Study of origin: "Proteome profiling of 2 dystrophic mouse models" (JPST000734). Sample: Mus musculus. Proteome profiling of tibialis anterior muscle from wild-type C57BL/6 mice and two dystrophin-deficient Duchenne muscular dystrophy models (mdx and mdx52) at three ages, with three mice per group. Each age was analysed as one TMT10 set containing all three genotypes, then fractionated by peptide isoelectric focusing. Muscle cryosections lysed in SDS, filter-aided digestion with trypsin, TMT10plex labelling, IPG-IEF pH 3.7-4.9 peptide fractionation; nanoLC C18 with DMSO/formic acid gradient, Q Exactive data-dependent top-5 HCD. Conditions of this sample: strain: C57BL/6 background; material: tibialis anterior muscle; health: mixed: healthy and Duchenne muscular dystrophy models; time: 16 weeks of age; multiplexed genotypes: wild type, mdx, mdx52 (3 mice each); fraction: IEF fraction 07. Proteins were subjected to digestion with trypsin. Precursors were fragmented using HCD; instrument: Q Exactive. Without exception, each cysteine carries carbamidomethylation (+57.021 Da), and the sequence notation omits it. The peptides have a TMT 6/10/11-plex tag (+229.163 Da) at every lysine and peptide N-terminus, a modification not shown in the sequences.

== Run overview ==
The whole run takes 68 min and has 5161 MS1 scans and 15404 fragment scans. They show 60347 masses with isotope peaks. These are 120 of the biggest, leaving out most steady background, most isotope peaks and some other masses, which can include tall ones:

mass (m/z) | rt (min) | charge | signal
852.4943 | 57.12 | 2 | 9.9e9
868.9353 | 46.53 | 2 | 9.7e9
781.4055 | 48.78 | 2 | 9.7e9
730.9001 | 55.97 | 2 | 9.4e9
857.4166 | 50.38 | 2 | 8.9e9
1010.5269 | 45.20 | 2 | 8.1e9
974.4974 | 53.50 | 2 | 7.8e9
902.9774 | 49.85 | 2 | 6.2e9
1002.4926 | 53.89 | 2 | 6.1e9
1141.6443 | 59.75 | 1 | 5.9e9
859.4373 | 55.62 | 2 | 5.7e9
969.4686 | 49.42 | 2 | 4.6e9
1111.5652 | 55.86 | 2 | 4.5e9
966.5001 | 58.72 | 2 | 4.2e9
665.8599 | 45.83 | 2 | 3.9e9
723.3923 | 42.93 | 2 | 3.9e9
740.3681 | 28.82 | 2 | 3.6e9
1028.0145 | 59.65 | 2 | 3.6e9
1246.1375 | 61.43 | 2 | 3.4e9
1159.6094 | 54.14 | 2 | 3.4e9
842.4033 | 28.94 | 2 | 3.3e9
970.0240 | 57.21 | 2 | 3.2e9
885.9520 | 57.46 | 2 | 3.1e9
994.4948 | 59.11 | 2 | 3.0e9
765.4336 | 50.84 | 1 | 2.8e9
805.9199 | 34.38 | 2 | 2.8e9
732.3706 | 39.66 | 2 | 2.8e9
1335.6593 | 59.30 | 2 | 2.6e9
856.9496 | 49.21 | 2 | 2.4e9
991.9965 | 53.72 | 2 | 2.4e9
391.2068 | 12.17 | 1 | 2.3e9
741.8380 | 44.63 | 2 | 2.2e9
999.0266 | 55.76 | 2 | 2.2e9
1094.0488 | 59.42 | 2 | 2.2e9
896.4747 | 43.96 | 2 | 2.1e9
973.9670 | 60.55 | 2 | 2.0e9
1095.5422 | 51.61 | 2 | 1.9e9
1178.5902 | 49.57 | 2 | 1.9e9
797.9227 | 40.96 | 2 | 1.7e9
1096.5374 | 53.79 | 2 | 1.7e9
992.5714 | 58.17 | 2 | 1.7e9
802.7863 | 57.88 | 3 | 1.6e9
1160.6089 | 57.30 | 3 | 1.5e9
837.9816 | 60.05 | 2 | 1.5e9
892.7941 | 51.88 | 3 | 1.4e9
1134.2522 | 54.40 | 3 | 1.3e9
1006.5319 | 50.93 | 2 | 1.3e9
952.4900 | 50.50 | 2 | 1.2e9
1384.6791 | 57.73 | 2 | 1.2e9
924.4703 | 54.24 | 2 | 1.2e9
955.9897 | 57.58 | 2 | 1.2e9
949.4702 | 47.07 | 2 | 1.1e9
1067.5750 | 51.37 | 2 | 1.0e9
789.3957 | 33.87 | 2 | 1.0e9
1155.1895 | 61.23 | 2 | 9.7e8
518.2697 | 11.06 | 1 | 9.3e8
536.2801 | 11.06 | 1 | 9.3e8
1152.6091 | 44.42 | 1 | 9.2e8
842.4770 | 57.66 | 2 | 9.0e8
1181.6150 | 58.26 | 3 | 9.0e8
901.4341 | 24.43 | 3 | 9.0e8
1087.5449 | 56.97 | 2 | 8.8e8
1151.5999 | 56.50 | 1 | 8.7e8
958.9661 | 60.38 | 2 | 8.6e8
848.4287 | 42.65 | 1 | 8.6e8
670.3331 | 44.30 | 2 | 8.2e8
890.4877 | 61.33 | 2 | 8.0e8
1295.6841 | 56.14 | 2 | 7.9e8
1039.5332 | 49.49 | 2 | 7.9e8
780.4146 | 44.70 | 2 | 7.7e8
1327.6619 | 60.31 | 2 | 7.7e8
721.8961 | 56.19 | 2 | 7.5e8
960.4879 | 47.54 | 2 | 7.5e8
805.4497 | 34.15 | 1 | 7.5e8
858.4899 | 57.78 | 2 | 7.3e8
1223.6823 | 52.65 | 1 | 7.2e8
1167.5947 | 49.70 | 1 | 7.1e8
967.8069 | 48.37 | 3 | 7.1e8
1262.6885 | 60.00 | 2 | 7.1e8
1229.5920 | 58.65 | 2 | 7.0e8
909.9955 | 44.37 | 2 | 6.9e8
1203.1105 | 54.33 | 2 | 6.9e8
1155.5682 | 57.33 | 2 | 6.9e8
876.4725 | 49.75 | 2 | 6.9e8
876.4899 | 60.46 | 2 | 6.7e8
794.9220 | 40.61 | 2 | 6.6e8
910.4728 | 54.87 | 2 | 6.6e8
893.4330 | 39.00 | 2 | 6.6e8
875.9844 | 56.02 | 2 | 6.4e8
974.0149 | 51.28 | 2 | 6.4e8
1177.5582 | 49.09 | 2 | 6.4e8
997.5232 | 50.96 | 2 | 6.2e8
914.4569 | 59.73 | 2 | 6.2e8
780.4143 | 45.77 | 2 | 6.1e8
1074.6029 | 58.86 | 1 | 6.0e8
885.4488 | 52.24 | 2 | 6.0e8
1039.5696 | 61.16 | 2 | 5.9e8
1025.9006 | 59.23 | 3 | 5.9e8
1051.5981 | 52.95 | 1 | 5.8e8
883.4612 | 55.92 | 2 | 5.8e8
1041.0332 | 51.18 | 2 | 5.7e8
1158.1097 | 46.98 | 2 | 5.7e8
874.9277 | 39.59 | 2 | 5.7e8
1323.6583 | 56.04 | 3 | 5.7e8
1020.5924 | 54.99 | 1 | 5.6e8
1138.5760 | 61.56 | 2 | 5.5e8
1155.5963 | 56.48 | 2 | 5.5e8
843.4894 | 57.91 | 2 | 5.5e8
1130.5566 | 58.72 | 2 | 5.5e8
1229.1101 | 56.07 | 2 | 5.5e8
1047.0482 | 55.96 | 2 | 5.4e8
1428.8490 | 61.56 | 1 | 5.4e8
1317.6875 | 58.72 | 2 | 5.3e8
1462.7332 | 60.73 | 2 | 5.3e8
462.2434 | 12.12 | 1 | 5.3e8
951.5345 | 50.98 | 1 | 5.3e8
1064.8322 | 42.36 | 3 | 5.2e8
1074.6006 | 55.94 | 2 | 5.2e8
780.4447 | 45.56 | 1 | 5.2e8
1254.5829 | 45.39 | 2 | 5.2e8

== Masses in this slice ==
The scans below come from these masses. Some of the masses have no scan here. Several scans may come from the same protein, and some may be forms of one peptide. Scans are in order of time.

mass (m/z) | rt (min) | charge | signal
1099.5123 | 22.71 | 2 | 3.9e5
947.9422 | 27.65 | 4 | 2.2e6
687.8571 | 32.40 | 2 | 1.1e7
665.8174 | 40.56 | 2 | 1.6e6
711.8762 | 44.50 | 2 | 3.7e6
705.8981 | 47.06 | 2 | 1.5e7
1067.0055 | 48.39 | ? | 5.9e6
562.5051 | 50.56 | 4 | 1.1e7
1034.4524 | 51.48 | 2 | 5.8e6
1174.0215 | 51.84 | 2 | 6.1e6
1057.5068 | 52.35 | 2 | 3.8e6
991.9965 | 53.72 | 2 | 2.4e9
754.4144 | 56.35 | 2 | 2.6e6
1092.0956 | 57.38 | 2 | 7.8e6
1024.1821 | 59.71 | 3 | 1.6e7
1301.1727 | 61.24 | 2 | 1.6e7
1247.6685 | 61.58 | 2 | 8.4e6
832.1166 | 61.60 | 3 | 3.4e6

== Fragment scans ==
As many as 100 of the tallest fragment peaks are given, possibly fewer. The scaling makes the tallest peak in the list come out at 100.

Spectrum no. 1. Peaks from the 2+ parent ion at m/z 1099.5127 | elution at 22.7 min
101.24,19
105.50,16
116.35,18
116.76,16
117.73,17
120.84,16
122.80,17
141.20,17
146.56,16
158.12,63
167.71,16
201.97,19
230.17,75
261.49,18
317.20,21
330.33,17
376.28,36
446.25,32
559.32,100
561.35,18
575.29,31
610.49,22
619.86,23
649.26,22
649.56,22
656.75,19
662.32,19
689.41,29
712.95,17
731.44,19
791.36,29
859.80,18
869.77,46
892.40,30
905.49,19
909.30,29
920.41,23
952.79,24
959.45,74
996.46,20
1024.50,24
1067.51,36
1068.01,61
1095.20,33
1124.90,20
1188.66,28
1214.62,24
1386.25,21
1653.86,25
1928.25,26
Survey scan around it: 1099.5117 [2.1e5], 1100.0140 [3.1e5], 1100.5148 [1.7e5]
Ion assignments: y1+ +K at 376.28 | y3+ +NA at 561.35 | y4+ +Q at 689.41 | y6+ +TD at 905.49 | b1+ +S at 317.20 | b2+ +E at 446.25 | b3+ +E at 575.29 | b4+ +S at 662.32 | b5+ +E at 791.36 | b6+ +E at 920.41 | y9-CH4SO+ at 1214.62 | parent-CH4SO++ at 1067.51 | intact tag at 230.17 | parent-CH4SO++ isotope at 1068.01
Rank 1: SEESEEPM[+15.9949]ETDQNAK (99%)

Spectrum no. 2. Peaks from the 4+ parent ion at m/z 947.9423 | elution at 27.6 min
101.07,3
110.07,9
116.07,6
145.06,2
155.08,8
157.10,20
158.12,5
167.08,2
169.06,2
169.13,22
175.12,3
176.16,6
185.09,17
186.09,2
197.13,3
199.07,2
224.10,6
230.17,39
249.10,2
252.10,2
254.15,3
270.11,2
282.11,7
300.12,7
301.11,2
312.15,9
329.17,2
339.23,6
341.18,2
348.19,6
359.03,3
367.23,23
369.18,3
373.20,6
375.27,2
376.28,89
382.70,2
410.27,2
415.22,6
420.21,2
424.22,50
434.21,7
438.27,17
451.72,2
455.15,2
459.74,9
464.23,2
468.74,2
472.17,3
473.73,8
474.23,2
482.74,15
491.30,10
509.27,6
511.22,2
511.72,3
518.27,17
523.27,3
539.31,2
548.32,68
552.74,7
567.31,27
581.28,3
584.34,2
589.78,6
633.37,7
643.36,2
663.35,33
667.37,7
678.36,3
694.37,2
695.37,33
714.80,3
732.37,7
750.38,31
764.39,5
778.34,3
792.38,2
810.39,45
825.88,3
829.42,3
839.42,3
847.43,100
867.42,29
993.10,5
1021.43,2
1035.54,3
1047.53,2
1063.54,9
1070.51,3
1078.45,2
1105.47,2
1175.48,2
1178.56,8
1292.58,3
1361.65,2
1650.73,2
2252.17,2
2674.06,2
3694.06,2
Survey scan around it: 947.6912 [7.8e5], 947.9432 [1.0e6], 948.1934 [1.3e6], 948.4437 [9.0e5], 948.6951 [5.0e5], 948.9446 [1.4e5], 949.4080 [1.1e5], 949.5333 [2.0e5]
Ion assignments: y1+ +K at 376.28 | y2+ +D at 491.30 | y3+ +G at 548.32 | y4+ +D at 663.35 | y5+ +S at 750.38 | y6+ +P at 847.43 | y6++ at 424.22 | y8++ +AV at 509.27 | b1+ +H at 367.23 | b2+ +A at 438.27 | b3+ +E at 567.31 | b4+ +Q at 695.37 | b4++ at 348.19 | b5+ +N[+0.9840] at 810.39 | b6+ +G at 867.42 | b6++ at 434.21 | b7++ +P at 482.74 | b8+ +V at 1063.54 | b9+ +D at 1178.56 | b9++ at 589.78 | y5-H2O+ at 732.37 | y6-H2O+ at 829.42 | y6-H2O++ at 415.22 | b5-H2O+ at 792.38 | b7-H2O++ at 473.73 | b7-NH3++ at 474.23 | b8-H2O++ at 523.27 | a1+ at 339.23 | a2+ at 410.27 | a3+ at 539.31 | a4+ at 667.37 | a6+ at 839.42 | a8+ at 1035.54 | internal-GS at 145.06 | internal-GP at 155.08 | internal-PS-CO at 157.10 | internal-PS-H2O at 167.08 | internal-PV-CO at 169.13 | internal-PS at 185.09 | internal-GQ at 186.09 | internal-PV at 197.13 | internal-GPV at 254.15 | internal-N[+0.9840]GP at 270.11 | internal-PSD-H2O at 282.11 | internal-PSD at 300.12 | internal-QN[+0.9840]G at 301.11 | internal-PVD at 312.15 | internal-N[+0.9840]GPV at 369.18 | internal-PSDGD at 472.17 | immonium Q at 101.07 | immonium H at 110.07 | intact tag at 230.17
Rank 1: HAEQN[+0.9840]GPVDGQGDNPGSQAAEHGADTAVPSDGDK as its M+1 isotope (60%); alternatively HAEQN[+0.9840]GPVDGQGDN[+0.9840]PGSQAAEHGADTAVPSDGDK (25%); alternatively HAEQN[+0.9840]GPVDGQ[+0.9840]GDNPGSQAAEHGADTAVPSDGDK (5%)

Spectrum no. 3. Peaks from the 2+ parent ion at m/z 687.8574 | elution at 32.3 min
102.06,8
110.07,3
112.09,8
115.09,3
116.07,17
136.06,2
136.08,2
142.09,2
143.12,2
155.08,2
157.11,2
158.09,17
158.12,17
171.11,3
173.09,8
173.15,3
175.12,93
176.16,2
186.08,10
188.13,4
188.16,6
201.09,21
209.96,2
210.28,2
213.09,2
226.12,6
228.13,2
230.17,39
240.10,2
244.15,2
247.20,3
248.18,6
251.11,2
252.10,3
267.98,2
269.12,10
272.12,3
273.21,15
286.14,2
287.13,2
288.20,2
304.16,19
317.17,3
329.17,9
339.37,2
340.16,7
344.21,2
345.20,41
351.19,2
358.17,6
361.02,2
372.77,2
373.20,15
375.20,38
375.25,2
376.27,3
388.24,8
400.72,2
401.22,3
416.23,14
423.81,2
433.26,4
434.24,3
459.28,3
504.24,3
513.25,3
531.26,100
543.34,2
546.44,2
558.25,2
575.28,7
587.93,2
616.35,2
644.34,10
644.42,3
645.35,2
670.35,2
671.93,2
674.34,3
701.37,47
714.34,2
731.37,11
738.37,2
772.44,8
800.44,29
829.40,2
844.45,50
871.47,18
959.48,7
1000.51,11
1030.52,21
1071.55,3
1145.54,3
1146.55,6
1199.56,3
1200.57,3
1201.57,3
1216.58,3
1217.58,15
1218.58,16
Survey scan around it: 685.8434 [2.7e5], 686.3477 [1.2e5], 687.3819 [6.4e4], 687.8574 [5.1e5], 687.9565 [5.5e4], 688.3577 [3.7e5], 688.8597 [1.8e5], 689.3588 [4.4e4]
Ion assignments: y1+ +R at 175.12 | y2+ +E at 304.16 | y3+ +A at 375.20 | y4+ +E at 504.24 | y5+ +A at 575.28 | y6+ +V at 674.34 | y7+ +G at 731.37 | y8+ +I at 844.45 | y9+ +D at 959.48 | y10+ +A at 1030.52 | b1+ +D at 345.20 | b2+ +A at 416.23 | b3+ +D at 531.26 | b4+ +I at 644.34 | b5+ +G at 701.37 | b6+ +V at 800.44 | b7+ +A at 871.47 | b8+ +E at 1000.51 | b9+ +A at 1071.55 | y1-H2O+ at 157.11 | y1-NH3+ at 158.09 | y2-NH3+ at 287.13 | y3-NH3+ at 358.17 | y5-NH3+ at 558.25 | y7-NH3+ at 714.34 | b3-H2O+ at 513.25 | a2+ at 388.24 | a4+ at 616.35 | a6+ at 772.44 | internal-IG-CO at 143.12 | internal-IG at 171.11 | internal-AE-CO at 173.09 | internal-AE at 201.09 | internal-GVA at 228.13 | internal-AEA at 272.12 | internal-DIG at 286.14 | immonium E at 102.06 | immonium R-NH3 at 112.09 | intact tag at 230.17
Rank 1: DADIGVAEAER (99%)

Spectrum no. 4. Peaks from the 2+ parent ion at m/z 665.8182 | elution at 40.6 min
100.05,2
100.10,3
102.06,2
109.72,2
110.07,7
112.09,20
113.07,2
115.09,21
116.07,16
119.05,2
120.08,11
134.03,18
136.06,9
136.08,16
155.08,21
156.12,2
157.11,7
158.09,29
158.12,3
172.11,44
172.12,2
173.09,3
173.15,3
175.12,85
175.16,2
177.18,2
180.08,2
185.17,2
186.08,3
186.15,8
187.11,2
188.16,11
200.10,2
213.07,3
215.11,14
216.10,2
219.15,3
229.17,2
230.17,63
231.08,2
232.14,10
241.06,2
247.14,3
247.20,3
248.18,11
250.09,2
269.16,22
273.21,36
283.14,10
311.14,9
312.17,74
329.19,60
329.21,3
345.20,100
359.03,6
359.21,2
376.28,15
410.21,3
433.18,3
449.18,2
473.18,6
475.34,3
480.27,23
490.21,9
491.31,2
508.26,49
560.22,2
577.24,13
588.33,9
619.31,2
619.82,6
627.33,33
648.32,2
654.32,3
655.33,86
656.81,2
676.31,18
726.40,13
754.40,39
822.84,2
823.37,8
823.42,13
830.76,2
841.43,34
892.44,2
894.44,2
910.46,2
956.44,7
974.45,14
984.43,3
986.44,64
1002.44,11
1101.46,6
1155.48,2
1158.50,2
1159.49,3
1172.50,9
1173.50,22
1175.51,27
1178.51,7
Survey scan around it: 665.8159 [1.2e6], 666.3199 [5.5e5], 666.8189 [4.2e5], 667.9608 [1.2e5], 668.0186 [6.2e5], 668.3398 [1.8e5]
Ion assignments: no assignments
Rank 1: unassigned

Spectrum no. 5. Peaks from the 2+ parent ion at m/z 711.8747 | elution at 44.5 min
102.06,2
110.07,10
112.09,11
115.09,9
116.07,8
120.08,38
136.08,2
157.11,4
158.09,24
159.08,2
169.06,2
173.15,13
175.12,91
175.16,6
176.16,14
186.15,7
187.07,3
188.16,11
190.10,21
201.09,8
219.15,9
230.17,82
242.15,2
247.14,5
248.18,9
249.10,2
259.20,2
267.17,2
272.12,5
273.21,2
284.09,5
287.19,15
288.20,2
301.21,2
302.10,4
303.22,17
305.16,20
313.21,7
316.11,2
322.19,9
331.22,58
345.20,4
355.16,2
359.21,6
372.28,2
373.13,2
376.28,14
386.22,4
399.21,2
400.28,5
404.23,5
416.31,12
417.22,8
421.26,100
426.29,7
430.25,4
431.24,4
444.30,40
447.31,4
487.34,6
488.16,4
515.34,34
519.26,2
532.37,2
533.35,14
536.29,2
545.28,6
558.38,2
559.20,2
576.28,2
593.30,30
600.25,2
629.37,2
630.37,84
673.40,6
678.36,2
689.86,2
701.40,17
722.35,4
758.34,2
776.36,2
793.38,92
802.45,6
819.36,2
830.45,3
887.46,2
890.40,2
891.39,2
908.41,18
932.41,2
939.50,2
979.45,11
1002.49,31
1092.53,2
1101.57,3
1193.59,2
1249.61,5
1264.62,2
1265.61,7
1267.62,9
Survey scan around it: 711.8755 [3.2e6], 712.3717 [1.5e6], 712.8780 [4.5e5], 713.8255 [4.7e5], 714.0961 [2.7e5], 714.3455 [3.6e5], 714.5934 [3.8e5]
Ion assignments: y1+ +R at 175.12 | y2+ +F at 322.19 | y3+ +V at 421.26 | y4+ +D at 536.29 | y5+ +G at 593.30 | y6+ +E at 722.35 | y7+ +A at 793.38 | y8+ +D at 908.41 | y9+ +A at 979.45 | y10+ +L at 1092.53 | b1+ +T at 331.22 | b2+ +L at 444.30 | b3+ +A at 515.34 | b4+ +D at 630.37 | b5+ +A at 701.40 | b6+ +E at 830.45 | b7+ +G at 887.46 | b8+ +D at 1002.49 | b9+ +V at 1101.57 | y1-H2O+ at 157.11 | y1-NH3+ at 158.09 | y2-NH3+ at 305.16 | y3-NH3+ at 404.23 | y4-NH3+ at 519.26 | y5-NH3+ at 576.28 | y7-NH3+ at 776.36 | y8-H2O+ at 890.40 | y8-NH3+ at 891.39 | b2-H2O+ at 426.29 | a1+ at 303.22 | a2+ at 416.31 | a3+ at 487.34 | a6+ at 802.45 | internal-AD-CO at 159.08 | internal-AD at 187.07 | internal-AE at 201.09 | internal-VF-CO at 219.15 | internal-VF at 247.14 | internal-GDV at 272.12 | internal-EGD-H2O at 284.09 | internal-EGD at 302.10 | internal-DAE at 316.11 | internal-DAEG at 373.13 | immonium E at 102.06 | immonium R-NH3 at 112.09 | immonium F at 120.08 | intact tag at 230.17
Rank 1: TLADAEGDVFR (99%)

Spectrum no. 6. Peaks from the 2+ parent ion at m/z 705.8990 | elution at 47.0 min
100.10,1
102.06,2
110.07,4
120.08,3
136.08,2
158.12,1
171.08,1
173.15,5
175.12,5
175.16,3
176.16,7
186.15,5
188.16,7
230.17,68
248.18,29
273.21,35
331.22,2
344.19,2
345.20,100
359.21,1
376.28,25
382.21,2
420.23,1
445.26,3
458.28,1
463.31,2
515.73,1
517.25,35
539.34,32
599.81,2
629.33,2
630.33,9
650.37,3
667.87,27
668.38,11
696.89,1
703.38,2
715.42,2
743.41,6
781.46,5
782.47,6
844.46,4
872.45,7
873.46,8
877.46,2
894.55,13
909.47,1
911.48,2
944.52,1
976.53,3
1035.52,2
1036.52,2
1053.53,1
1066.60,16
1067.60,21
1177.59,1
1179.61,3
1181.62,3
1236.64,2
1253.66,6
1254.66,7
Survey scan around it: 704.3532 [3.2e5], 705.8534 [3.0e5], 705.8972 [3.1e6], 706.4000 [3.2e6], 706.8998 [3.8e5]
Ion assignments: y1+ +K at 376.28 | y2+ +Y at 539.34 | y3+ +E at 668.38 | y4+ +L at 781.46 | y5+ +I at 894.55 | y7+ +GD at 1066.60 | b1+ +N[+0.9840] at 345.20 | b3+ +GD at 517.25 | b4+ +I at 630.33 | b5+ +L at 743.41 | b6+ +E at 872.45 | b7+ +Y at 1035.52 | y3-H2O+ at 650.37 | a5+ at 715.42 | a6+ at 844.46 | parent-H2O++ at 696.89 | immonium E at 102.06 | immonium Y at 136.08 | intact tag at 230.17 | b6+ isotope at 873.46 | b7+ isotope at 1036.52 | y7+ isotope at 1067.60
Rank 1: N[+0.9840]GDILEYK (99%)

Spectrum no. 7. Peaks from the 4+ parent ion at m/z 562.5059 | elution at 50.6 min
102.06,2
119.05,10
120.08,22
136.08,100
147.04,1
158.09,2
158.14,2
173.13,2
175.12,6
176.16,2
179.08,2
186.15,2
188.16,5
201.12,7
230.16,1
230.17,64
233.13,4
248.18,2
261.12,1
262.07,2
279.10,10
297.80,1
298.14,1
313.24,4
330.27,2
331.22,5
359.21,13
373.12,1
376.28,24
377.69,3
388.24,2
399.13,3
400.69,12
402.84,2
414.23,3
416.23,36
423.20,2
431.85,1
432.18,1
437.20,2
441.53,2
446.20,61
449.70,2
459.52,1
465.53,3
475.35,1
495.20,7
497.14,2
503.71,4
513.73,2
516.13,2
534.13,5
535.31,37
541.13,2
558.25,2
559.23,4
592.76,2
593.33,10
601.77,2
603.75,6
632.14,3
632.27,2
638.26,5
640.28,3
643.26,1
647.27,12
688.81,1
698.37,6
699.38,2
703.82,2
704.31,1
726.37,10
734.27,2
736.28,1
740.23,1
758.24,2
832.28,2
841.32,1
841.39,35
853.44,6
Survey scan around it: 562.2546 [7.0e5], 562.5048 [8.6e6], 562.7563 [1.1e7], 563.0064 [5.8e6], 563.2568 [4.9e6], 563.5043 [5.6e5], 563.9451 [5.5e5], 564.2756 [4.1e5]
Ion assignments: y1+ +K at 376.28 | y3+ +GC at 593.33 | y5+ +PY at 853.44 | y6++ +D[+37.9469] at 503.71 | y8++ +AE at 603.75 | y9++ +S at 647.27 | y10++ +L at 703.82 | b1+ +E at 359.21 | b2+ +G at 416.23 | b4+ +FY at 726.37 | b5+ +D at 841.39 | y6-NH3++ at 495.20 | y7-H2O++ at 559.23 | y9-H2O++ at 638.26 | a1+ at 331.22 | a2+ at 388.24 | a3+ at 535.31 | a4+ at 698.37 | parent-NH3++++ at 558.25 | internal-LS-CO at 173.13 | internal-LS at 201.12 | internal-PY-CO at 233.13 | internal-PY at 261.12 | internal-YD at 279.10 | immonium E at 102.06 | immonium F at 120.08 | immonium Y at 136.08 | intact tag at 230.17
Rank 1: EGFYDLSAEDPYGCK, carrying a calcium ion in place of two protons (+37.947 Da) at an undetermined site (90%)

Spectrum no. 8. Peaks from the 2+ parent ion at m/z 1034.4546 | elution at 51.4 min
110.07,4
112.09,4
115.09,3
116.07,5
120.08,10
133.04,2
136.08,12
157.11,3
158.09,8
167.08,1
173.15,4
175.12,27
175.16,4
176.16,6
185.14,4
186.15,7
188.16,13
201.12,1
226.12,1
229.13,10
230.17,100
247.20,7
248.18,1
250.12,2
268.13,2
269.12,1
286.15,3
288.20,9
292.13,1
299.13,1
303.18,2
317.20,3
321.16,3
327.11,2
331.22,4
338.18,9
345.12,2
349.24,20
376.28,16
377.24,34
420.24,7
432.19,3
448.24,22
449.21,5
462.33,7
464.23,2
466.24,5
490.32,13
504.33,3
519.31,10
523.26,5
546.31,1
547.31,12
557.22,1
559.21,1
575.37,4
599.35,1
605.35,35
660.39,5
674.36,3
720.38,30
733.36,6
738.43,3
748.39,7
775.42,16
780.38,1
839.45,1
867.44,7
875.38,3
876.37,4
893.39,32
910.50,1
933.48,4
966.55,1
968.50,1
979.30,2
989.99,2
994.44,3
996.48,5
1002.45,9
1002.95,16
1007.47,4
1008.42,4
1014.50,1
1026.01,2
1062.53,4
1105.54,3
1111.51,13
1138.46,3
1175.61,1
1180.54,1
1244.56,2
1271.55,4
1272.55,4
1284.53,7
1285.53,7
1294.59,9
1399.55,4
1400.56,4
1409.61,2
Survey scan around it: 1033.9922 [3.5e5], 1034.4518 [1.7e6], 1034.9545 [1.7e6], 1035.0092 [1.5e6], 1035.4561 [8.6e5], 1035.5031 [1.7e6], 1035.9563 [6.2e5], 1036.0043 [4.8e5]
Ion assignments: y1+ +R at 175.12 | y2+ +Q at 303.18 | y3+ +Y at 466.24 | b1+ +F at 377.24 | b2+ +L at 490.32 | b3+ +D at 605.35 | b4+ +D at 720.38 | b5+ +F at 867.44 | b6+ +E at 996.48 | b7+ +D at 1111.51 | b8+ +C at 1271.55 | y1-H2O+ at 157.11 | y1-NH3+ at 158.09 | y2-NH3+ at 286.15 | y3-NH3+ at 449.21 | y6-CH4SO+ at 733.36 | y7-CH4SO+ at 893.39 | y8-CH4SO+ at 1008.42 | y10-CH4SO+ at 1284.53 | y11-CH4SO+ at 1399.55 | a1+ at 349.24 | a2+ at 462.33 | a5+ at 839.45 | a6+ at 968.50 | parent-CH4SO++ at 1002.45 | internal-CPS-H2O at 327.11 | internal-CPS at 345.12 | immonium R-NH3 at 112.09 | immonium F at 120.08 | immonium C(cam) at 133.04 | immonium Y at 136.08 | intact tag at 230.17 | parent-CH4SO++ isotope at 1002.95 | b8+ isotope at 1272.55 | y10-CH4SO+ isotope at 1285.53 | y11-CH4SO+ isotope at 1400.56
Rank 1: FLDDFEDCPSM[+15.9949]YQR (99%)

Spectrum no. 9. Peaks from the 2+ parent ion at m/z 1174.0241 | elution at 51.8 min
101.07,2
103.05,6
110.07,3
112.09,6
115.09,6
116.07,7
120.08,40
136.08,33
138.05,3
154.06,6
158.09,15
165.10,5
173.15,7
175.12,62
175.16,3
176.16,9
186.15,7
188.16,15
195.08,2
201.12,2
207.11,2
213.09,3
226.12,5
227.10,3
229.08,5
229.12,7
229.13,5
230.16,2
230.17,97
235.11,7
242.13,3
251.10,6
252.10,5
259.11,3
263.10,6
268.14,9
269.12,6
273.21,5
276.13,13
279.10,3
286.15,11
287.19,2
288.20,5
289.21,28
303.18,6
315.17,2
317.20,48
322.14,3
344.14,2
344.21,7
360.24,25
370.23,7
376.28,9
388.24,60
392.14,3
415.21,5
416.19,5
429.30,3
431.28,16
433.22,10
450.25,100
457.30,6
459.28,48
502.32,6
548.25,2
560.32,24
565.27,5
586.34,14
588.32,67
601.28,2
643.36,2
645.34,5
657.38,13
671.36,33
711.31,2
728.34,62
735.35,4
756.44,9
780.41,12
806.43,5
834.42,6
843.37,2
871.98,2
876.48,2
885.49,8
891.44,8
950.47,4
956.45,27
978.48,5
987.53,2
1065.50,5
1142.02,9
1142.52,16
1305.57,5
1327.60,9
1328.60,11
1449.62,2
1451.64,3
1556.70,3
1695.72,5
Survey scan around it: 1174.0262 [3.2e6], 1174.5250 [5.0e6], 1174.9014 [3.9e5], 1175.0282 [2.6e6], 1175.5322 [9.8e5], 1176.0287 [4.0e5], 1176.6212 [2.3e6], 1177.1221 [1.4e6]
Ion assignments: y1+ +R at 175.12 | y2+ +Q at 303.18 | y3+ +F at 450.25 | y4+ +D at 565.27 | y5+ +Y at 728.34 | y6+ +D at 843.37 | y7+ +L at 956.45 | y10+ +SFD at 1305.57 | y12+ +GS at 1449.62 | b1+ +S at 317.20 | b2+ +A at 388.24 | b3+ +A at 459.28 | b4+ +E at 588.32 | b5+ +M[+15.9949] at 735.35 | y1-NH3+ at 158.09 | y2-NH3+ at 286.15 | y3-NH3+ at 433.22 | y4-NH3+ at 548.25 | y5-NH3+ at 711.31 | y14-CH4SO+ at 1695.72 | b2-H2O+ at 370.23 | b5-CH4SO+ at 671.36 | b6-CH4SO+ at 834.42 | b7-CH4SO+ at 891.44 | b8-CH4SO+ at 978.48 | b9-CH4SO+ at 1065.50 | b11-CH4SO+ at 1327.60 | a1+ at 289.21 | a2+ at 360.24 | a3+ at 431.28 | a4+ at 560.32 | parent-CH4SO++ at 1142.02 | internal-DL-CO at 201.12 | internal-SF-CO at 207.11 | internal-DL at 229.12 | internal-SF at 235.11 | internal-DY-CO at 251.10 | internal-FD at 263.10 | internal-FQ at 276.13 | internal-DY at 279.10 | internal-SSF at 322.14 | internal-DLD at 344.14 | immonium Q at 101.07 | immonium R-NH3 at 112.09 | immonium F at 120.08 | immonium Y at 136.08 | intact tag at 230.17 | parent-CH4SO++ isotope at 1142.52 | b11-CH4SO+ isotope at 1328.60
Rank 1: SAAEM[+15.9949]YGSSFDLDYDFQR (99%)

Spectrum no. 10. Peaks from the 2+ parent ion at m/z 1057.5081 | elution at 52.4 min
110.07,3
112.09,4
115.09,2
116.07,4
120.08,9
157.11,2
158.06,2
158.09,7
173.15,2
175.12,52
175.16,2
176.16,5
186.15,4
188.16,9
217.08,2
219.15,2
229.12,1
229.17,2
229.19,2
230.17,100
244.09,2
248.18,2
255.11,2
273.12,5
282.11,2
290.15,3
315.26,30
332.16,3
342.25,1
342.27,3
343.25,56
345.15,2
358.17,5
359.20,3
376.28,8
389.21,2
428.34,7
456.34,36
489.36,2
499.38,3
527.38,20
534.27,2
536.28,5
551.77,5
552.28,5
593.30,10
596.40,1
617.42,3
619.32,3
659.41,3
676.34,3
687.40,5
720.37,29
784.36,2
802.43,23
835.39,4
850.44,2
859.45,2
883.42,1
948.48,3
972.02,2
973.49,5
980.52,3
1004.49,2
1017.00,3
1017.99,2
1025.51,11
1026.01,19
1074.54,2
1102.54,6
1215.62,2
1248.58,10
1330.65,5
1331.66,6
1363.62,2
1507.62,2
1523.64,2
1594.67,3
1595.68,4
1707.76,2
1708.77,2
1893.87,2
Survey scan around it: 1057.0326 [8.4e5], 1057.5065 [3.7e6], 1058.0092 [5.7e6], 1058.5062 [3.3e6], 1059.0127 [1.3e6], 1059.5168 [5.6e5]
Ion assignments: y1+ +R at 175.12 | y2+ +D at 290.15 | y3+ +V at 389.21 | y4+ +F at 536.28 | y6+ +TM[+15.9949] at 784.36 | b1+ +L at 343.25 | b2+ +L at 456.34 | b3+ +A at 527.38 | b4+ +C at 687.40 | b5+ +D at 802.43 | b6+ +G at 859.45 | b7+ +N at 973.49 | b8+ +E at 1102.54 | b9+ +I at 1215.62 | b10+ +D at 1330.65 | y1-H2O+ at 157.11 | y1-NH3+ at 158.09 | y2-NH3+ at 273.12 | y5-CH4SO+ at 619.32 | y6-CH4SO+ at 720.37 | y7-CH4SO+ at 835.39 | y8-CH4SO+ at 948.48 | y11-CH4SO+ at 1248.58 | y12-CH4SO+ at 1363.62 | y13-CH4SO+ at 1523.64 | y14-CH4SO+ at 1594.67 | y15-CH4SO+ at 1707.76 | b13-NH3+ at 1708.77 | a1+ at 315.26 | a2+ at 428.34 | a3+ at 499.38 | a4+ at 659.41 | a8+ at 1074.54 | parent-CH4SO++ at 1025.51 | internal-DT at 217.08 | internal-ID at 229.12 | internal-NE at 244.09 | immonium R-NH3 at 112.09 | immonium F at 120.08 | intact tag at 230.17 | parent-CH4SO++ isotope at 1026.01 | b10+ isotope at 1331.66 | y14-CH4SO+ isotope at 1595.68
Rank 1: LLACDGNEIDTM[+15.9949]FVDR (99%)

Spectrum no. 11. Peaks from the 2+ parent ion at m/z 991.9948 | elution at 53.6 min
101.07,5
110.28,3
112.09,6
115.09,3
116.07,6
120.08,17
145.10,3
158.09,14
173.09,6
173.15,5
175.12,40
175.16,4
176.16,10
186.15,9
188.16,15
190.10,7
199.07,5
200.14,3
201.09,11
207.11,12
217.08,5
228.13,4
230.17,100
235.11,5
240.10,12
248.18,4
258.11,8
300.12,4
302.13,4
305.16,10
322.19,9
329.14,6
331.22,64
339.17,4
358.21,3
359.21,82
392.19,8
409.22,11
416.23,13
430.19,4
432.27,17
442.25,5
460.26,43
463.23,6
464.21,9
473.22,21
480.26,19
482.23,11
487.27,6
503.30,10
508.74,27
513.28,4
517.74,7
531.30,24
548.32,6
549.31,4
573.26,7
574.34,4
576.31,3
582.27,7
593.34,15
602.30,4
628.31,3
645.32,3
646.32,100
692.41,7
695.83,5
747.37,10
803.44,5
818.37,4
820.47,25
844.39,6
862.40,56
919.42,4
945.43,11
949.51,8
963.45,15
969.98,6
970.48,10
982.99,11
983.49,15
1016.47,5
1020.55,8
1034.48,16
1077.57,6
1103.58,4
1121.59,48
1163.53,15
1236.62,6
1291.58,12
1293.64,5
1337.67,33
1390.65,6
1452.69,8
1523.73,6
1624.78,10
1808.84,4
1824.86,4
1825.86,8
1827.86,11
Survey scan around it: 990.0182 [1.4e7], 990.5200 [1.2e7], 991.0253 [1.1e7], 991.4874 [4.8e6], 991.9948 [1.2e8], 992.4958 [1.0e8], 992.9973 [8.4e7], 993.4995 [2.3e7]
Ion assignments: y1+ +R at 175.12 | y2+ +F at 322.19 | y3+ +S at 409.22 | y4+ +A at 480.26 | y5+ +I at 593.34 | y6+ +V at 692.41 | y7+ +Q at 820.47 | y8+ +E at 949.51 | y9+ +A at 1020.55 | y10+ +T at 1121.59 | y11+ +D at 1236.62 | y12+ +T at 1337.67 | y13+ +D at 1452.69 | y14+ +A at 1523.73 | y15+ +T at 1624.78 | b1+ +E at 359.21 | b2+ +T at 460.26 | b3+ +A at 531.30 | b4+ +D at 646.32 | b5+ +T at 747.37 | b6+ +D at 862.40 | b7+ +T at 963.45 | b8+ +A at 1034.48 | b9+ +E at 1163.53 | b10+ +Q at 1291.58 | b11+ +V at 1390.65 | y1-NH3+ at 158.09 | y2-NH3+ at 305.16 | y3-NH3+ at 392.19 | y4-NH3+ at 463.23 | y5-NH3+ at 576.31 | y7-NH3+ at 803.44 | y10-H2O+ at 1103.58 | b2-H2O+ at 442.25 | b3-H2O+ at 513.28 | b4-H2O+ at 628.31 | b6-H2O+ at 844.39 | b7-H2O+ at 945.43 | b8-H2O+ at 1016.47 | a1+ at 331.22 | a2+ at 432.27 | a3+ at 503.30 | parent-H2O++ at 982.99 | parent-NH3++ at 983.49 | internal-TA-CO at 145.10 | internal-TA at 173.09 | internal-DT-H2O at 199.07 | internal-QV-CO at 200.14 | internal-AE at 201.09 | internal-SF-CO at 207.11 | internal-DT at 217.08 | internal-QV at 228.13 | internal-SF at 235.11 | internal-EQ-H2O at 240.10 | internal-EQ at 258.11 | internal-TAE at 302.13 | internal-AEQ at 329.14 | internal-TAEQ at 430.19 | immonium Q at 101.07 | immonium R-NH3 at 112.09 | immonium F at 120.08 | intact tag at 230.17
Rank 1: ETADTDTAEQVIASFR (99%)

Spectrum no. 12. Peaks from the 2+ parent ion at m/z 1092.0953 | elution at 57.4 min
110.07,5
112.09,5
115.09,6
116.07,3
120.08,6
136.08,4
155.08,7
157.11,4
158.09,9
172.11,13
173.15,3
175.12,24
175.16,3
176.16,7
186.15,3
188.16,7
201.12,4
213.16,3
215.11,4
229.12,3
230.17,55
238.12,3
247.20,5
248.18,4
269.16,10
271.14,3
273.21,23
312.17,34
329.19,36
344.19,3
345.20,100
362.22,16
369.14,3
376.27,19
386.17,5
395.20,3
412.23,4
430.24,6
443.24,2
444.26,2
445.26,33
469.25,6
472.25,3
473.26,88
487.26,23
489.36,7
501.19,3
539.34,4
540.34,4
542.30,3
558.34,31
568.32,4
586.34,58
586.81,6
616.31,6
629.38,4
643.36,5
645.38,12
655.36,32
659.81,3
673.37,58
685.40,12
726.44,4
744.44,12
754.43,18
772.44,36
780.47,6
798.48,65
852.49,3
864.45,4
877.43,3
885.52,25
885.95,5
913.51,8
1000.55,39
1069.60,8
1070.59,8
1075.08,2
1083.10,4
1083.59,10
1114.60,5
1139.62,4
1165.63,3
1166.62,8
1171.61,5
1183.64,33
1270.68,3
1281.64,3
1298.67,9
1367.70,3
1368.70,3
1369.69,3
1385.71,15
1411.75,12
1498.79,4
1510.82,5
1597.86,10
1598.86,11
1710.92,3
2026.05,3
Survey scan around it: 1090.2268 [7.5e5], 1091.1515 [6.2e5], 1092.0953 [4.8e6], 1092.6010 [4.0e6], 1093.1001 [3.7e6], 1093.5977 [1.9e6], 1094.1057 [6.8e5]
Ion assignments: y1+ +R at 175.12 | y3+ +PG at 329.19 | y4+ +T at 430.24 | y5+ +G at 487.26 | y7+ +VV at 685.40 | y8+ +I at 798.48 | y9+ +D at 913.51 | y11+ +GV at 1069.60 | y12+ +N at 1183.64 | y13+ +D at 1298.67 | y14+ +L at 1411.75 | y15+ +V at 1510.82 | y17+ +LS at 1710.92 | b1+ +D at 345.20 | b2+ +Q at 473.26 | b3+ +L at 586.34 | b4+ +S at 673.37 | b5+ +V at 772.44 | b6+ +L at 885.52 | b7+ +D at 1000.55 | b8+ +N at 1114.60 | b9+ +G at 1171.61 | b10+ +V at 1270.68 | b11+ +D at 1385.71 | b12+ +I at 1498.79 | b13+ +V at 1597.86 | y1-H2O+ at 157.11 | y1-NH3+ at 158.09 | y2-NH3+ at 215.11 | y3-NH3+ at 312.17 | y4-H2O+ at 412.23 | y5-H2O+ at 469.25 | y8-H2O+ at 780.47 | y12-H2O+ at 1165.63 | y12-NH3+ at 1166.62 | y13-NH3+ at 1281.64 | b3-H2O+ at 568.32 | b4-H2O+ at 655.36 | b5-H2O+ at 754.43 | b11-H2O+ at 1367.70 | a2+ at 445.26 | a3+ at 558.34 | a4+ at 645.38 | a5+ at 744.44 | parent-H2O++ at 1083.10 | parent-NH3++ at 1083.59 | internal-PG at 155.08 | internal-LS at 201.12 | internal-VL at 213.16 | internal-LD at 229.12 | internal-NGV at 271.14 | internal-DNGV at 386.17 | immonium R-NH3 at 112.09 | intact tag at 230.17 | y11+ isotope at 1070.59 | b11-H2O+ isotope at 1368.70 | b13+ isotope at 1598.86
Rank 1: DQLSVLDNGVDIVVGTPGR (99%)

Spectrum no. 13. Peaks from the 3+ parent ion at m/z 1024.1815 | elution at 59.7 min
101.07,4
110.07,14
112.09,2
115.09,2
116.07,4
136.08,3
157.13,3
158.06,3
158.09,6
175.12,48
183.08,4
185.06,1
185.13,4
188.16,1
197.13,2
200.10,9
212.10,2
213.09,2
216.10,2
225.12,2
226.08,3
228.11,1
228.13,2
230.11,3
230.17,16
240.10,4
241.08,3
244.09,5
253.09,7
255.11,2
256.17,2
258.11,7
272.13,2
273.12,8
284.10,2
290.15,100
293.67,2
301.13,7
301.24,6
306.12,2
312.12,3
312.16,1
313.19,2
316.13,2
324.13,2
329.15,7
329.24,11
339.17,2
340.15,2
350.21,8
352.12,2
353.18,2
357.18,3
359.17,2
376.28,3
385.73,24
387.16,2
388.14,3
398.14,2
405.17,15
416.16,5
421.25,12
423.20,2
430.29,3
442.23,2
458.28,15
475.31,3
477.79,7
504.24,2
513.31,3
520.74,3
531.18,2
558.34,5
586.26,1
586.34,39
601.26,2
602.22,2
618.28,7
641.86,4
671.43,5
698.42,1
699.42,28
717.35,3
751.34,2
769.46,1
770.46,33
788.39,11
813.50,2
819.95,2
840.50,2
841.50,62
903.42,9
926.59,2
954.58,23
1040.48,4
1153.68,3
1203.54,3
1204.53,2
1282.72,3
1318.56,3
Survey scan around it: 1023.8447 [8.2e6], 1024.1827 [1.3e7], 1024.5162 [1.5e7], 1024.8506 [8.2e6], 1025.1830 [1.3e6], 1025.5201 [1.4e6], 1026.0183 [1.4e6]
Ion assignments: y1+ +R at 175.12 | y2+ +D at 290.15 | y3+ +N[+0.9840] at 405.17 | y4+ +V at 504.24 | y5+ +N at 618.28 | y6+ +V at 717.35 | y7+ +A at 788.39 | y8+ +D at 903.42 | y9+ +H at 1040.48 | y9++ at 520.74 | y10+ +Y at 1203.54 | y11+ +D at 1318.56 | b1+ +V at 329.24 | b2+ +E at 458.28 | b3+ +Q at 586.34 | b4+ +I at 699.42 | b5+ +A at 770.46 | b6+ +A at 841.50 | b7+ +I at 954.58 | b9+ +AQ at 1153.68 | b10+ +E at 1282.72 | y1-NH3+ at 158.09 | y2-H2O+ at 272.13 | y2-NH3+ at 273.12 | y3-H2O+ at 387.16 | y3-NH3+ at 388.14 | y5-NH3+ at 601.26 | y5-NH3++ at 301.13 | a1+ at 301.24 | a2+ at 430.29 | a3+ at 558.34 | a4+ at 671.43 | a6+ at 813.50 | a7+ at 926.59 | internal-IA-CO at 157.13 | internal-IA at 185.13 | internal-AQ at 200.10 | internal-NE-CO at 216.10 | internal-NE-H2O at 226.08 | internal-LN at 228.13 | internal-EQ-CO at 230.11 | internal-EQ-H2O at 240.10 | internal-NE at 244.09 | internal-HD at 253.09 | internal-IAA at 256.17 | internal-EQ at 258.11 | internal-QIA at 313.19 | internal-HDA at 324.13 | internal-AQE at 329.15 | internal-ELN-H2O at 339.17 | internal-ELN at 357.18 | internal-DYH at 416.16 | internal-HDAV at 423.20 | internal-EQIA at 442.23 | internal-DYHD at 531.18 | immonium Q at 101.07 | immonium H at 110.07 | immonium R-NH3 at 112.09 | immonium Y at 136.08 | intact tag at 230.17
Rank 1: VEQIAAIAQELNELDYHDAVNVN[+0.9840]DR as its M+1 isotope (90%)

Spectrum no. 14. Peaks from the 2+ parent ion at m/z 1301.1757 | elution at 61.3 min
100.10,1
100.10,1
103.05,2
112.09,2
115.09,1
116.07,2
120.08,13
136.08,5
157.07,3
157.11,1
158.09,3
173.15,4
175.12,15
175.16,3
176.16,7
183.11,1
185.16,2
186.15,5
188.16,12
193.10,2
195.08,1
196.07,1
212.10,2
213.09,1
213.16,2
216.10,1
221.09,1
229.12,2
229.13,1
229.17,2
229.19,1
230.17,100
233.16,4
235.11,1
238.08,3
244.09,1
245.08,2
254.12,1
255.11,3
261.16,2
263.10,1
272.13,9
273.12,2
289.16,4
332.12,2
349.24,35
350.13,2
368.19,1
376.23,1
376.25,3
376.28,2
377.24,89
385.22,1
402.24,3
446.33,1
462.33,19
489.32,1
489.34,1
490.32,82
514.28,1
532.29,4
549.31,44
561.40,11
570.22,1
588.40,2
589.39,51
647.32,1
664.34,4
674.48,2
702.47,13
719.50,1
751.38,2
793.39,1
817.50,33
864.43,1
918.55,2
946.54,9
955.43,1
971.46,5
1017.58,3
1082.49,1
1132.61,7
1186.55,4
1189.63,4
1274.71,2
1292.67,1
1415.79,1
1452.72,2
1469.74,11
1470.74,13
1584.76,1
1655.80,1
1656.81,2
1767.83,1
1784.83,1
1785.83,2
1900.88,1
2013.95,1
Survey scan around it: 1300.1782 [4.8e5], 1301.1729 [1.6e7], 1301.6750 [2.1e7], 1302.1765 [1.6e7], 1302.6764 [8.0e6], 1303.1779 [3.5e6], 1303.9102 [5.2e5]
Ion assignments: y1+ +R at 175.12 | y2+ +N at 289.16 | y3+ +I at 402.24 | y4+ +F at 549.31 | y5+ +D at 664.34 | y6+ +S at 751.38 | y8+ +GY at 971.46 | y10+ +SQ at 1186.55 | y13+ +GLL at 1469.74 | y14+ +D at 1584.76 | y15+ +A at 1655.80 | y16+ +E at 1784.83 | b1+ +F at 377.24 | b2+ +L at 490.32 | b3+ +V at 589.39 | b4+ +L at 702.47 | b5+ +D at 817.50 | b6+ +E at 946.54 | b7+ +A at 1017.58 | b8+ +D at 1132.61 | b9+ +G at 1189.63 | b11+ +LL at 1415.79 | y1-H2O+ at 157.11 | y1-NH3+ at 158.09 | y2-NH3+ at 272.13 | y3-NH3+ at 385.22 | y4-NH3+ at 532.29 | y5-NH3+ at 647.32 | y9-NH3+ at 1082.49 | y13-NH3+ at 1452.72 | y16-NH3+ at 1767.83 | a1+ at 349.24 | a2+ at 462.33 | a3+ at 561.40 | a4+ at 674.48 | a6+ at 918.55 | parent-NH3++ at 1292.67 | internal-LV-CO at 185.16 | internal-GY-CO at 193.10 | internal-LV at 213.16 | internal-SQ at 216.10 | internal-GY at 221.09 | internal-LD at 229.12 | internal-FI-CO at 233.16 | internal-DF-CO at 235.11 | internal-ADG at 244.09 | internal-DE at 245.08 | internal-SQG-H2O at 255.11 | internal-FI at 261.16 | internal-DF at 263.10 | internal-SQG at 273.12 | internal-SDF-H2O at 332.12 | internal-SDF at 350.13 | immonium R-NH3 at 112.09 | immonium F at 120.08 | immonium Y at 136.08 | intact tag at 230.17 | y13+ isotope at 1470.74 | y15+ isotope at 1656.81 | y16+ isotope at 1785.83
Rank 1: FLVLDEADGLLSQGYSDFINR (99%)

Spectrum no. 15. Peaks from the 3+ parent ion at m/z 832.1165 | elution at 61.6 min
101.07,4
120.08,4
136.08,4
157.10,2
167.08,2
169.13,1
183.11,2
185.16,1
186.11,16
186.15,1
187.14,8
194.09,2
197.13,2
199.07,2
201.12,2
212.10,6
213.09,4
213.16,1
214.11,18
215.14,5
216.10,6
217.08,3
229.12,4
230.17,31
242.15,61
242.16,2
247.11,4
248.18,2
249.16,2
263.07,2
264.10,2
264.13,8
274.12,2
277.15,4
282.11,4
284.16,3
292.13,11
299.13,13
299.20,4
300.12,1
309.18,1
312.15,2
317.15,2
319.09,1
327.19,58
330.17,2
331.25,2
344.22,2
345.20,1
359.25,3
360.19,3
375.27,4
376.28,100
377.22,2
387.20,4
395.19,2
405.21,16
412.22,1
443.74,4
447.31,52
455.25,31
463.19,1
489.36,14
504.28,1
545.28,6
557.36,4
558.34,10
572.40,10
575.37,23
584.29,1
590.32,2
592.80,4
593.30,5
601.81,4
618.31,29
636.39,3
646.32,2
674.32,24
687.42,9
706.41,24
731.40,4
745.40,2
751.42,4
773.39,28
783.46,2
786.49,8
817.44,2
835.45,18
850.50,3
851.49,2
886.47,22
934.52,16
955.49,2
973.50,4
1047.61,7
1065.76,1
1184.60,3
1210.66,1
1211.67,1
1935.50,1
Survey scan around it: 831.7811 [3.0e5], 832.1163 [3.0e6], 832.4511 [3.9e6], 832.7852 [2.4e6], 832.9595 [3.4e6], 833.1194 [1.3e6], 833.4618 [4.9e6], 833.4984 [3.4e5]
Ion assignments: y1+ +K at 376.28 | y2+ +I at 489.36 | y3+ +M[+15.9949] at 636.39 | y4+ +D at 751.42 | b1+ +D at 345.20 | b3+ +AE at 545.28 | b4+ +E at 674.32 | b5+ +V at 773.39 | b6+ +I at 886.47 | b7+ +S at 973.50 | y1-NH3+ at 359.25 | y3-CH4SO+ at 572.40 | y4-CH4SO+ at 687.42 | y5-CH4SO+ at 786.49 | b7-H2O+ at 955.49 | b9-H2O+ at 1184.60 | a4+ at 646.32 | a5+ at 745.40 | internal-SQT-H2O at 299.13 | internal-TID-H2O at 312.15 | internal-SQT at 317.15 | internal-TID at 330.17 | immonium Q at 101.07 | intact tag at 230.17
Rank 1: DAEEVISQTIDTIVDM[+15.9949]IK (99%)

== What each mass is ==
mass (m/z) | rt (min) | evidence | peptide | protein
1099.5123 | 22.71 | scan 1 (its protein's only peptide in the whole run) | SEESEEPM[+15.9949]ETDQNAK | Hspa4 (rests on one peptide)
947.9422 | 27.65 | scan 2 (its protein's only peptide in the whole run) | HAEQN[+0.9840]GPVDGQGDNPGSQAAEHGADTAVPSDGDK as its M+1 isotope (modification uncertain) | Hspa4 (rests on one peptide)
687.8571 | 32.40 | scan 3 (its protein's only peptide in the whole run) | DADIGVAEAER | Flot2 (rests on one peptide)
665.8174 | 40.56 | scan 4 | unknown | -
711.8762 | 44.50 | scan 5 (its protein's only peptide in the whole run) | TLADAEGDVFR | Aldh6a1 (rests on one peptide)
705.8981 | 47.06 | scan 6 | N[+0.9840]GDILEYK | Tln2
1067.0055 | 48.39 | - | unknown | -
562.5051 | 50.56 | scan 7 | EGFYDLSAEDPYGCK plus a calcium ion in place of two protons (+37.947 Da), site not determined | Lamb1
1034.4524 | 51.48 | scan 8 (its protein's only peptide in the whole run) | FLDDFEDCPSM[+15.9949]YQR | Ggact (rests on one peptide)
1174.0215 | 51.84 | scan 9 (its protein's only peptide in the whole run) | SAAEM[+15.9949]YGSSFDLDYDFQR | a variant or close relative of Hnrnpc (rests on one peptide)
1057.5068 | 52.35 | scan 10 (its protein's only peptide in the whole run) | LLACDGNEIDTM[+15.9949]FVDR | Abhd16a (rests on one peptide)
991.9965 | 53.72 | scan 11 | ETADTDTAEQVIASFR | Actn2
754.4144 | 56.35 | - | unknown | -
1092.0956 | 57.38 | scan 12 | DQLSVLDNGVDIVVGTPGR | Ddx1
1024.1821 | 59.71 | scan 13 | VEQIAAIAQELNELDYHDAVNVN[+0.9840]DR as its M+1 isotope | Actn2
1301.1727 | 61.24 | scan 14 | FLVLDEADGLLSQGYSDFINR | Ddx1
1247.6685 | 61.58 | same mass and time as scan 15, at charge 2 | DAEEVISQTIDTIVDM[+15.9949]IK | Col6a1
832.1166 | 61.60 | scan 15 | DAEEVISQTIDTIVDM[+15.9949]IK | Col6a1

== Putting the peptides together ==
- Scans 1 and 2: 2 peptides of Heat shock 70 kDa protein 4 (Hspa4, Q61316). These scans cover residues 503-517 and 800-833 of its 841 residues.
- Scans 11 and 13: 2 peptides of Alpha-actinin-2 (Actn2, Q9JI91). These scans cover residues 458-482 and 821-836 of its 894 residues.
- Scans 12 and 14: 2 peptides of ATP-dependent RNA helicase DDX1 (Ddx1, Q91VR5). These scans cover residues 331-349 and 366-386 of its 740 residues.